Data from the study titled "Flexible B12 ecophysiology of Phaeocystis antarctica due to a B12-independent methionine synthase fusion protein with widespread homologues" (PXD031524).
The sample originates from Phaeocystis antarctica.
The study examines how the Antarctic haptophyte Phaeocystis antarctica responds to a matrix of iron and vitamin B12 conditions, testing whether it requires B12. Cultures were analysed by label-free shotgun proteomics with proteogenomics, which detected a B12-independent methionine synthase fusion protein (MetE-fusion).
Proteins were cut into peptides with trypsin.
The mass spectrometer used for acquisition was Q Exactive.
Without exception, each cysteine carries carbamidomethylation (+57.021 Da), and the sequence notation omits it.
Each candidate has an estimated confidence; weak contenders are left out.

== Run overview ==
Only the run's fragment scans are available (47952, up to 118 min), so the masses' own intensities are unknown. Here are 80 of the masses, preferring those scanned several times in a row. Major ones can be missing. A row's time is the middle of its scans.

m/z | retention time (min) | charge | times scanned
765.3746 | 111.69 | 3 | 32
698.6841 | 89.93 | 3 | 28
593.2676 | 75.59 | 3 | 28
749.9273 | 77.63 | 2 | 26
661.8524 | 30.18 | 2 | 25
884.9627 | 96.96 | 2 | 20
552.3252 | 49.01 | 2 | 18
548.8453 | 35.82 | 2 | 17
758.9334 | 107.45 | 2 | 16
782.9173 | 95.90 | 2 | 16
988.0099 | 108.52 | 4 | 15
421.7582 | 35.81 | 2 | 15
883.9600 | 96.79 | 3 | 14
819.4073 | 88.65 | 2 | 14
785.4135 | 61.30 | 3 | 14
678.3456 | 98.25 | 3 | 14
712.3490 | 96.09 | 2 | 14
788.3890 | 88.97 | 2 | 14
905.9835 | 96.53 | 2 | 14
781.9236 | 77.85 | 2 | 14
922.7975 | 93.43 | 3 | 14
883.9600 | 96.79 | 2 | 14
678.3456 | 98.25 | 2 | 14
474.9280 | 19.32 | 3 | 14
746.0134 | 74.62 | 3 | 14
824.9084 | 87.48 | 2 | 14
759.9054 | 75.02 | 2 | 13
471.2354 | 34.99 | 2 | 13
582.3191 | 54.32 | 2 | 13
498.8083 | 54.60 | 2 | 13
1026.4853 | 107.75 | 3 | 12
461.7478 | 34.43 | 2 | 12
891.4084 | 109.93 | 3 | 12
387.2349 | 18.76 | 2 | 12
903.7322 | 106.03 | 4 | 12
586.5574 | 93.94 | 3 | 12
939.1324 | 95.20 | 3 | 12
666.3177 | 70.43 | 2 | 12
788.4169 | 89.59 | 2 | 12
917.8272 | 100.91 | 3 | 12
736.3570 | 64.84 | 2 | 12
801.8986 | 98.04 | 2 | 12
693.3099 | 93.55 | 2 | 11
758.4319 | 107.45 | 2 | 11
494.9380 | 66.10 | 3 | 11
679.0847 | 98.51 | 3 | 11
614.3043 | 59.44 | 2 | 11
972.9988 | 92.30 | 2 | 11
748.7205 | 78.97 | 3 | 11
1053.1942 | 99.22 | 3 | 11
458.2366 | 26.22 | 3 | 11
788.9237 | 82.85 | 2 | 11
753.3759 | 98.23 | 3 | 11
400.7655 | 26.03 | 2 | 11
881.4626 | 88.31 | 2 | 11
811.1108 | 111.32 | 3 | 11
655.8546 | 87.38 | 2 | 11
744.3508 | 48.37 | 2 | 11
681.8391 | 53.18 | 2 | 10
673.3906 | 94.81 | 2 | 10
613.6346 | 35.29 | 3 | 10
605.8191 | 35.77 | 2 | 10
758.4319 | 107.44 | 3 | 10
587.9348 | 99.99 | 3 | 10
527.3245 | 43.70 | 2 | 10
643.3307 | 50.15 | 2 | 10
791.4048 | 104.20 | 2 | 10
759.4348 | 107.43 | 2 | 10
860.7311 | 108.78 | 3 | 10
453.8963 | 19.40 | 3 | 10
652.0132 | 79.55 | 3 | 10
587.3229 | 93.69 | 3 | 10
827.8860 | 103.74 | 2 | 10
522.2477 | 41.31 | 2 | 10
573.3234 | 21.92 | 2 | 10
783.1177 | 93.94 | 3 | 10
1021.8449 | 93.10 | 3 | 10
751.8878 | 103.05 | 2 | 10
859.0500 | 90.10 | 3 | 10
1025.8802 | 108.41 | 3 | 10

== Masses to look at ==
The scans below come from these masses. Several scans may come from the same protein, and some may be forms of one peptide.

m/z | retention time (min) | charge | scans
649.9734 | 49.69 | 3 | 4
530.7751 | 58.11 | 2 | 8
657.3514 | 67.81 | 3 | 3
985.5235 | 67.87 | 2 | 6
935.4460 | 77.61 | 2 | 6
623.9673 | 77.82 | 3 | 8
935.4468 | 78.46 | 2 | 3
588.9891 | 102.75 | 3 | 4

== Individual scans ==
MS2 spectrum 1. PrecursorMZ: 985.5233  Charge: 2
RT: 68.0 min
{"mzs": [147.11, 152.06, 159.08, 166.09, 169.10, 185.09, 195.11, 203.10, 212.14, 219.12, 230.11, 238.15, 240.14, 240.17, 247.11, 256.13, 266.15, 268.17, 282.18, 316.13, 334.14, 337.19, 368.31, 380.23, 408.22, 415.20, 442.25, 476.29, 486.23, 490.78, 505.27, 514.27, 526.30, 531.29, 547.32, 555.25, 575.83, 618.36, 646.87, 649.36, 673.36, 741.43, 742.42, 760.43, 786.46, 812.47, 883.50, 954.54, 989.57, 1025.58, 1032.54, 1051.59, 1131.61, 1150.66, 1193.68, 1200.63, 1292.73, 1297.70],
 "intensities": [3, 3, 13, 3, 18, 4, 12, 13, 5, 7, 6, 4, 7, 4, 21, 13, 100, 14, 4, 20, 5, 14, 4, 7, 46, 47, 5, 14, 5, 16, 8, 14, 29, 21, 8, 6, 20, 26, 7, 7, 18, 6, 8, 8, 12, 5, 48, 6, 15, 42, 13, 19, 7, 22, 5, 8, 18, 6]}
Marked peaks:
- 203.10: y2 +SP
- 1200.63: y13
- 1297.70: y14 +P
- 240.14: b3 +AAP
- 337.19: b4 +P
- 408.22: b5 +A
- 505.27: b6 +P
- 673.36: b8 +PA
- 883.50: b10 +PI
- 954.54: b11 +A
- 1025.58: b12 +A
- 1193.68: b14 +PA
- 1292.73: b15 +V
- 185.09: y2-H2O
- 256.13: y3-H2O
- 212.14: a3
- 380.23: a5
- 230.11: SAA internal
- 266.15: APP internal
- 268.17: PAV internal
- 316.13: M[+15.9949]VS-H2O internal
- 334.14: M[+15.9949]VS internal
- 415.20: PAVM[+15.9949] internal
- 476.29: PPAPI internal
- 514.27: PAVM[+15.9949]V internal
- 531.29: PPAPPA internal
- 547.32: PPAPIA internal
First choice: AAPPAPPAPIAAPAVM[+15.9949]VSAASP
Probability correct: 0.99
Protein: Prohibitin (PANT1444_LOCUS11121, A0A7S0EQP5)

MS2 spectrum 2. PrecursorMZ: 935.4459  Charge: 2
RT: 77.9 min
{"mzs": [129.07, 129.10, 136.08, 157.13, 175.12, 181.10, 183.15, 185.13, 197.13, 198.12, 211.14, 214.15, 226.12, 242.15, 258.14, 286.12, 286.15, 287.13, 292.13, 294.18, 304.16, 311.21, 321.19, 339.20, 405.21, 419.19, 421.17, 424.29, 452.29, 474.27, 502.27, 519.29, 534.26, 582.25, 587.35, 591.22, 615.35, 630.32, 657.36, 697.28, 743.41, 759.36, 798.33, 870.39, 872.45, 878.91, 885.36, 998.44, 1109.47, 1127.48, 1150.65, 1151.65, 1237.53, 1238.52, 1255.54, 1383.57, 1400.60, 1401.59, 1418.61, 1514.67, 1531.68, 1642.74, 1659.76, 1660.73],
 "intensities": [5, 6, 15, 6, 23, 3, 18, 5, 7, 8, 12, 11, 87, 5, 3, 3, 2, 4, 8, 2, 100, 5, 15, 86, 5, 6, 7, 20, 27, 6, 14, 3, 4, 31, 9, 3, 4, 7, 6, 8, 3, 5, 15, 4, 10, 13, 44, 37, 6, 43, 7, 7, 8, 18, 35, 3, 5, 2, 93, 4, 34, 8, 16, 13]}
Marked peaks:
- 175.12: y1 +R
- 304.16: y2 +E
- 419.19: y3 +D
- 582.25: y4 +Y
- 697.28: y5 +D
- 798.33: y6 +T
- 885.36: y7 +S
- 998.44: y8 +L
- 1127.48: y9 +E
- 1255.54: y10 +Q
- 1418.61: y11 +Y
- 1531.68: y12 +I
- 1659.76: y13 +Q
- 878.91: y14^2 +P
- 211.14: b2 +LP
- 339.20: b3 +Q
- 452.29: b4 +I
- 615.35: b5 +Y
- 743.41: b6 +Q
- 872.45: b7 +E
- 286.15: y2-H2O
- 287.13: y2-NH3
- 1109.47: y9-H2O
- 1237.53: y10-H2O
- 1238.52: y10-NH3
- 1400.60: y11-H2O
- 1401.59: y11-NH3
- 1514.67: y12-NH3
- 870.39: y14-NH3^2
- 321.19: b3-H2O
- 183.15: a2
- 311.21: a3
- 424.29: a4
- 198.12: PQ-CO internal
- 214.15: QI-CO internal
- 226.12: PQ internal
- 242.15: QI internal
- 292.13: YQ internal
- 405.21: QIY internal
- 421.17: YQE internal
- 502.27: PQIY internal
- 534.26: IYQE internal
- 630.32: PQIYQ internal
- 136.08: imm Y
First choice: LPQIYQELSTDYDER
Probability correct: 0.99
Protein: Prohibitin (PANT1444_LOCUS11121, A0A7S0EQP5)

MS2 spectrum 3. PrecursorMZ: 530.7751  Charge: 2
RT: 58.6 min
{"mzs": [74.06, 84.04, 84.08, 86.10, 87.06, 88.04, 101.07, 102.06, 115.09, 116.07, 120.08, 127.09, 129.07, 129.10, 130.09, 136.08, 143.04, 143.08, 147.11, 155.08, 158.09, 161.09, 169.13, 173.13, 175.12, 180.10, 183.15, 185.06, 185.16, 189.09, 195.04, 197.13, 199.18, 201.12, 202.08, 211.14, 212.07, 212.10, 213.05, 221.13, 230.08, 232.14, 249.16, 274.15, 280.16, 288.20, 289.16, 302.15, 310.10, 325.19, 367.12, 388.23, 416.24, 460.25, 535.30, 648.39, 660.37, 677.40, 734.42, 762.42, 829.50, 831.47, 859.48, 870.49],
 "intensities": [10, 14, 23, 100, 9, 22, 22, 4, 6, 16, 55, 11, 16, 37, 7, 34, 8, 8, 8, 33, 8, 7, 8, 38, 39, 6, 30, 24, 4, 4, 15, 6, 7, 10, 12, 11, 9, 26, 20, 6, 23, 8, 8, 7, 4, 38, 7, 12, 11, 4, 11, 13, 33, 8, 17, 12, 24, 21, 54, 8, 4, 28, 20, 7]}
Marked peaks:
- 175.12: y1 +R
- 288.20: y2 +L
- 677.40: y5 +FIE
- 734.42: y6 +G
- 831.47: y7 +P
- 416.24: y7^2
- 230.08: b2 +DN
- 158.09: y1-NH3
- 660.37: y5-NH3
- 212.07: b2-H2O
- 213.05: b2-NH3
- 310.10: b3-NH3
- 367.12: b4-NH3
- 88.04: a1
- 202.08: a2
- 127.09: PG-CO internal
- 155.08: PG internal
- 212.10: NP internal
- 302.15: PGF internal
- 84.04: imm E-H2O
- 86.10: imm L/I
- 87.06: imm N
- 102.06: imm E
- 120.08: imm F
First choice: DNPGFIELR
Probability correct: 0.98
Protein: Prohibitin (PANT1444_LOCUS11121, A0A7S0EQP5)

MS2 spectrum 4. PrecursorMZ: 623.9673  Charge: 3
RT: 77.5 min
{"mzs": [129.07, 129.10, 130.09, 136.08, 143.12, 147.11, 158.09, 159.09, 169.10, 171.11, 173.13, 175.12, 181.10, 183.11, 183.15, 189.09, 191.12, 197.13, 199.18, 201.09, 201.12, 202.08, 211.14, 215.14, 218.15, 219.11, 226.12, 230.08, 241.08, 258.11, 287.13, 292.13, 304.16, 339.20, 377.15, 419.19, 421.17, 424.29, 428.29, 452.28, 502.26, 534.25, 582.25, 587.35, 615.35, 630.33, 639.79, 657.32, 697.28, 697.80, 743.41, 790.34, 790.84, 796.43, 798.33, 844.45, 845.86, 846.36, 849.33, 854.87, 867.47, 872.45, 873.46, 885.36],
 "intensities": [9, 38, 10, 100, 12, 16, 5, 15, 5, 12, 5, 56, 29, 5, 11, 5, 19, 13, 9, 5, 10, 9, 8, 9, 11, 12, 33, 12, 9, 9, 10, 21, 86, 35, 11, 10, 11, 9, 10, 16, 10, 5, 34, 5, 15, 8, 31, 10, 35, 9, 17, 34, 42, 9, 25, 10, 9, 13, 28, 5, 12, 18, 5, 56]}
The same neutral mass as scan 2, at another charge and at about the same time. The peaks in common include that scan's b7, y1, y2, y3, y4, y5, y6 and y7.
Marked peaks:
- 175.12: y1 +R
- 304.16: y2 +E
- 419.19: y3 +D
- 582.25: y4 +Y
- 697.28: y5 +D
- 798.33: y6 +T
- 885.36: y7 +S
- 211.14: b2 +LP
- 339.20: b3 +Q
- 452.28: b4 +I
- 615.35: b5 +Y
- 743.41: b6 +Q
- 872.45: b7 +E
- 158.09: y1-NH3
- 287.13: y2-NH3
- 183.15: a2
- 424.29: a4
- 587.35: a5
- 173.13: LS-CO internal
- 183.11: LS-H2O internal
- 189.09: ST internal
- 201.12: LS internal
- 226.12: PQ internal
- 258.11: QE internal
- 292.13: YQ internal
- 421.17: YQE internal
- 502.26: PQIY internal
- 534.25: IYQE internal
- 630.33: PQIYQ internal
- 136.08: imm Y
First choice: LPQIYQELSTDYDER
Probability correct: 0.99
Protein: Prohibitin (PANT1444_LOCUS11121, A0A7S0EQP5)

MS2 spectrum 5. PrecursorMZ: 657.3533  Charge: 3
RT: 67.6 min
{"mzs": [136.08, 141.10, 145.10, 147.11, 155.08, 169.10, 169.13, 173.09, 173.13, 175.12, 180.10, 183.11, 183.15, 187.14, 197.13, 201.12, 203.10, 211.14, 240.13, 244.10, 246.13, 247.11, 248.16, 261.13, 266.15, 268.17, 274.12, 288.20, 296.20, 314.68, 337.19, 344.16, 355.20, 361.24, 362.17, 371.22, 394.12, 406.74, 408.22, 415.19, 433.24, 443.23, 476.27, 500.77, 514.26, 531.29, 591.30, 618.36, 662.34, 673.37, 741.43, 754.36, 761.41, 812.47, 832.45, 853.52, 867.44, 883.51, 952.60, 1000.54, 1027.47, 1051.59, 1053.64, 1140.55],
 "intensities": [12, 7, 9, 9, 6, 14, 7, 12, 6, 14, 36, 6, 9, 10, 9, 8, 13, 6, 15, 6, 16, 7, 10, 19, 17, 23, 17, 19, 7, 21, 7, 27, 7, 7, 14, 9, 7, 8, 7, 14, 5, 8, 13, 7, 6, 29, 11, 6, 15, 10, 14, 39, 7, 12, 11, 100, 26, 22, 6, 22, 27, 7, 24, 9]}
The same neutral mass as scan 1, at another charge and at about the same time. The peaks in common include that scan's b3, b4, b5, b8, b10 and y2.
Marked peaks:
- 203.10: y2 +SP
- 240.13: b3 +AAP
- 337.19: b4 +P
- 408.22: b5 +A
- 673.37: b8 +PPA
- 883.51: b10 +PI
First choice: AAPPAPPAPIAAPAVM[+15.9949]VSAASP
Probability correct: 0.90
Protein: Prohibitin (PANT1444_LOCUS11121, A0A7S0EQP5)
Another precursor seems to contribute: ATLCIYDDLTK/2 at m/z 656.82, with y1 147.11, b2 173.09, y2 248.16, y3 361.24, y4 476.27, y5 591.30, y6 754.36, y7 867.44, y8 1027.47, y9 1140.55

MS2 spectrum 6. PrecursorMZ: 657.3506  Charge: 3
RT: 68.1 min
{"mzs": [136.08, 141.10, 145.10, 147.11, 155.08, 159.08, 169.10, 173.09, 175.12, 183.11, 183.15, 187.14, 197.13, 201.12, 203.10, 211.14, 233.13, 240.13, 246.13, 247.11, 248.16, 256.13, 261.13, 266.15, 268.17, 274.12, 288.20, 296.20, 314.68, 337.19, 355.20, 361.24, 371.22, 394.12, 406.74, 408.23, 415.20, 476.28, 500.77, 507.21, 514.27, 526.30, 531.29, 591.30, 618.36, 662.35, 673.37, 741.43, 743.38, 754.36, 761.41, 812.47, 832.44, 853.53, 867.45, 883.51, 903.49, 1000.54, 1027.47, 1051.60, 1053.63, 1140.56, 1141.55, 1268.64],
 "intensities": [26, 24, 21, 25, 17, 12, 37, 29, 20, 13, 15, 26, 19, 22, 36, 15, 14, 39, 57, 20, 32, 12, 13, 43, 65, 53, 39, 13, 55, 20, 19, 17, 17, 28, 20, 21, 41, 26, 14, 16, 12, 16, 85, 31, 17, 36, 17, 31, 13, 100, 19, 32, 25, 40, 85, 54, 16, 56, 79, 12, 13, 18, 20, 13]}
Same neutral mass as scan 1, in a different charge state and at about the same time. Recurring here: scan 1's b3, b4, b5, b8, b10 and y2.
Marked peaks:
- 203.10: y2 +SP
- 240.13: b3 +AAP
- 337.19: b4 +P
- 408.23: b5 +A
- 673.37: b8 +PPA
- 883.51: b10 +PI
- 256.13: y3-H2O
First choice: AAPPAPPAPIAAPAVM[+15.9949]VSAASP
Probability correct: 0.90
Protein: Prohibitin (PANT1444_LOCUS11121, A0A7S0EQP5)
Another precursor seems to contribute: ATLCIYDDLTK/2 at m/z 656.82, with y1 147.11, b2 173.09, y2 248.16, y3 361.24, y5 591.30, y6 754.36, y7 867.45, y8 1027.47, y9 1140.56

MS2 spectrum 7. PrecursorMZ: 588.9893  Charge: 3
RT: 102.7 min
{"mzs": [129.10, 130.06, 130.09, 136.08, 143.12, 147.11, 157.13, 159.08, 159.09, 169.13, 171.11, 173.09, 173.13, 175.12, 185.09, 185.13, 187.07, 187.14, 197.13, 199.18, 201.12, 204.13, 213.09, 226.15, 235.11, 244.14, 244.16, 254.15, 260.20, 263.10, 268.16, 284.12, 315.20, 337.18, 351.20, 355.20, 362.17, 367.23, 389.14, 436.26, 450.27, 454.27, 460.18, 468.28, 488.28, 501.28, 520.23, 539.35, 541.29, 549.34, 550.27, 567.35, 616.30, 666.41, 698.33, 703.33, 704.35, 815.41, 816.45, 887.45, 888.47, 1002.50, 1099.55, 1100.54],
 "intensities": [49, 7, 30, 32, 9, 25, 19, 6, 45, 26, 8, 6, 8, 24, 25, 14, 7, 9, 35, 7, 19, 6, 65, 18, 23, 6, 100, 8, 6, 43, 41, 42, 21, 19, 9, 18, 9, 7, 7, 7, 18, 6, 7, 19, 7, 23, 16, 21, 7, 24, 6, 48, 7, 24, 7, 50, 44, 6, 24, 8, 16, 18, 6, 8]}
Marked peaks:
- 147.11: y1 +K
- 244.16: y2 +P
- 315.20: y3 +A
- 501.28: y4 +W
- 616.30: y5 +D
- 887.45: y8 +ALS
- 1099.55: y10 +PD
- 550.27: y10^2
- 197.13: b2 +VP
- 367.23: b4 +VA
- 454.27: b5 +S
- 567.35: b6 +L
- 666.41: b7 +V
- 129.10: y1-H2O
- 130.09: y1-NH3
- 226.15: y2-H2O
- 436.26: b5-H2O
- 549.34: b6-H2O
- 169.13: a2
- 539.35: a6
- 268.16: PVA internal
- 284.12: PDA internal
- 355.20: PVAS internal
- 389.14: SDW internal
- 468.28: PVASL internal
- 159.09: imm W
First choice: VPVASLVPDALSDWAPK
Probability correct: 0.98
Protein: Homoserine dehydrogenase (PANT1444_LOCUS6602, A0A7S0HGW6)

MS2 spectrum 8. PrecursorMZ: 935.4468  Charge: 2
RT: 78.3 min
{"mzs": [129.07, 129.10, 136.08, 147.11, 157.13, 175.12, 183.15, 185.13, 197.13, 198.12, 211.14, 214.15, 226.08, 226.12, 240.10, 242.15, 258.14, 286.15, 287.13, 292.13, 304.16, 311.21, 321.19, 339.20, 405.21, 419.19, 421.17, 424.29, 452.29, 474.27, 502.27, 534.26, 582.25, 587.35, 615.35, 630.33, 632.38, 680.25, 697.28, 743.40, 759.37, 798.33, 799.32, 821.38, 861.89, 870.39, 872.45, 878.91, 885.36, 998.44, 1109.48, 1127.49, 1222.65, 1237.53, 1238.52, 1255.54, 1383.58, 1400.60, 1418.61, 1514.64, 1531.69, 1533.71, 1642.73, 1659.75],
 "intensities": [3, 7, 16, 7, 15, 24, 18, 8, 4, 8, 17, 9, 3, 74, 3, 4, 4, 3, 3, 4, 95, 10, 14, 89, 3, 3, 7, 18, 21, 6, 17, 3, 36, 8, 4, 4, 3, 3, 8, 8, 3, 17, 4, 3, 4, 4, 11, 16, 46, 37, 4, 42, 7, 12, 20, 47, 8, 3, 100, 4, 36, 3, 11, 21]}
The same neutral mass as scan 4, at another charge. Shared peaks include scan 4's b7, y1, y2, y3, y4, y5, y6 and y7.
Marked peaks:
- 175.12: y1 +R
- 304.16: y2 +E
- 419.19: y3 +D
- 582.25: y4 +Y
- 697.28: y5 +D
- 798.33: y6 +T
- 885.36: y7 +S
- 998.44: y8 +L
- 1127.49: y9 +E
- 1255.54: y10 +Q
- 1418.61: y11 +Y
- 1531.69: y12 +I
- 1659.75: y13 +Q
- 878.91: y14^2 +P
- 211.14: b2 +LP
- 339.20: b3 +Q
- 452.29: b4 +I
- 615.35: b5 +Y
- 743.40: b6 +Q
- 872.45: b7 +E
- 286.15: y2-H2O
- 287.13: y2-NH3
- 680.25: y5-NH3
- 1109.48: y9-H2O
- 1237.53: y10-H2O
- 1238.52: y10-NH3
- 1400.60: y11-H2O
- 1642.73: y13-NH3
- 870.39: y14-NH3^2
- 321.19: b3-H2O
- 183.15: a2
- 311.21: a3
- 424.29: a4
- 587.35: a5
- 198.12: PQ-CO internal
- 214.15: QI-CO internal
- 226.12: PQ internal
- 242.15: QI internal
- 292.13: YQ internal
- 405.21: QIY internal
- 421.17: YQE internal
- 502.27: PQIY internal
- 534.26: IYQE internal
- 759.37: PQIYQE internal
- 136.08: imm Y
First choice: LPQIYQELSTDYDER
Probability correct: 0.99
Protein: Prohibitin (PANT1444_LOCUS11121, A0A7S0EQP5)

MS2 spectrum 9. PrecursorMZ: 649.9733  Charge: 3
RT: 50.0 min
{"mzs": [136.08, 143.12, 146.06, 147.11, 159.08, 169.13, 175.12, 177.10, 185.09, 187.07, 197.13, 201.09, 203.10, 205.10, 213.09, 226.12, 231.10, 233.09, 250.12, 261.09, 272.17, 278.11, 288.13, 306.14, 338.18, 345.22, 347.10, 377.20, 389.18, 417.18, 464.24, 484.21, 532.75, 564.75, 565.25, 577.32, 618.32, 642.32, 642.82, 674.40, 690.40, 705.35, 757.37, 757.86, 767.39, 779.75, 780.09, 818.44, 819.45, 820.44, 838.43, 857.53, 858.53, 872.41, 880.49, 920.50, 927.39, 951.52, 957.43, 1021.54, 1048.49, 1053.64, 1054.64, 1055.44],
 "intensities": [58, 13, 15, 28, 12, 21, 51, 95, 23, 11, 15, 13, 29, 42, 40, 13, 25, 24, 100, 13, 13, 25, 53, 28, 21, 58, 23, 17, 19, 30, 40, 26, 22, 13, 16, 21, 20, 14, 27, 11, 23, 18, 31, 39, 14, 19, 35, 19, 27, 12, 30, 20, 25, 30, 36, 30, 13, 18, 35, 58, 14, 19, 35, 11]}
Marked peaks:
- 175.12: y1 +R
- 345.22: y3 +VA
- 618.32: y6 +GTD
- 705.35: y7 +S
- 818.44: y8 +L
- 1048.49: y10 +DD
- 757.37: y14^2
- 872.41: y16^2 +TE
- 205.10: b2 +GF
- 306.14: b3 +T
- 642.32: y12-H2O^2
- 642.82: y12-NH3^2
- 288.13: b3-H2O
- 417.18: b4-H2O
- 177.10: a2
- 484.21: DPRD internal
- 757.86: y14^2+i
First choice: GFTEPDPRDDLSGTDVAR
Probability correct: 0.99
Protein: Homoserine dehydrogenase (PANT1444_LOCUS6602, A0A7S0HGW6)

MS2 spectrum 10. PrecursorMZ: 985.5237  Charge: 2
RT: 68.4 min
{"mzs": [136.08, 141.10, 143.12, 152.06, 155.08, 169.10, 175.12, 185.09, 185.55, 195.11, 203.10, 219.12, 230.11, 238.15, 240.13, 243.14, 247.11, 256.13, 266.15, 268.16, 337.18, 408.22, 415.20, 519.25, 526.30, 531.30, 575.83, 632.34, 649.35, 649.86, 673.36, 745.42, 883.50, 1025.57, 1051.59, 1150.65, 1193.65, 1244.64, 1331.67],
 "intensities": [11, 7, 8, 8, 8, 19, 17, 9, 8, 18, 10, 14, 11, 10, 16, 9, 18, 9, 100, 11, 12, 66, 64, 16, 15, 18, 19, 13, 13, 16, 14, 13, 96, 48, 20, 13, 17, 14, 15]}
Same precursor as scan 1 and at about the same time. Shared peaks include scan 1's b3, b4, b5, b8, b10, b12 and y2.
Marked peaks:
- 203.10: y2 +SP
- 240.13: b3 +AAP
- 337.18: b4 +P
- 408.22: b5 +A
- 673.36: b8 +PPA
- 883.50: b10 +PI
- 1025.57: b12 +AA
- 1193.65: b14 +PA
- 185.09: y2-H2O
- 256.13: y3-H2O
- 230.11: SAA internal
- 266.15: APP internal
- 268.16: PAV internal
- 415.20: PAVM[+15.9949] internal
First choice: AAPPAPPAPIAAPAVM[+15.9949]VSAASP
Probability correct: 0.90
Protein: Prohibitin (PANT1444_LOCUS11121, A0A7S0EQP5)

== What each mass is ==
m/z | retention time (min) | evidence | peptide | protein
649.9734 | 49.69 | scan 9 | GFTEPDPRDDLSGTDVAR | Homoserine dehydrogenase (A0A7S0HGW6)
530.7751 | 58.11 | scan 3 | DNPGFIELR | Prohibitin (A0A7S0EQP5)
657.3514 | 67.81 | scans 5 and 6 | AAPPAPPAPIAAPAVM[+15.9949]VSAASP | Prohibitin (A0A7S0EQP5)
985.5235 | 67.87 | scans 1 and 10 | AAPPAPPAPIAAPAVM[+15.9949]VSAASP | Prohibitin (A0A7S0EQP5)
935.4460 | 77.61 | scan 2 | LPQIYQELSTDYDER | Prohibitin (A0A7S0EQP5)
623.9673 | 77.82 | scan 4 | LPQIYQELSTDYDER | Prohibitin (A0A7S0EQP5)
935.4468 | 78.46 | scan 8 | LPQIYQELSTDYDER | Prohibitin (A0A7S0EQP5)
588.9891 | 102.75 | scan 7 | VPVASLVPDALSDWAPK | Homoserine dehydrogenase (A0A7S0HGW6)

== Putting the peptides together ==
- Scans 1, 2, 3, 4, 5, 6, 8 and 10: 3 peptides of Prohibitin (PANT1444_LOCUS11121, A0A7S0EQP5). These scans cover residues 99-113, 226-234 and 289-310 of its 310 residues.
- Scans 7 and 9: 2 peptides of Homoserine dehydrogenase (PANT1444_LOCUS6602, A0A7S0HGW6). These scans cover residues 265-282 and 300-316 of its 425 residues.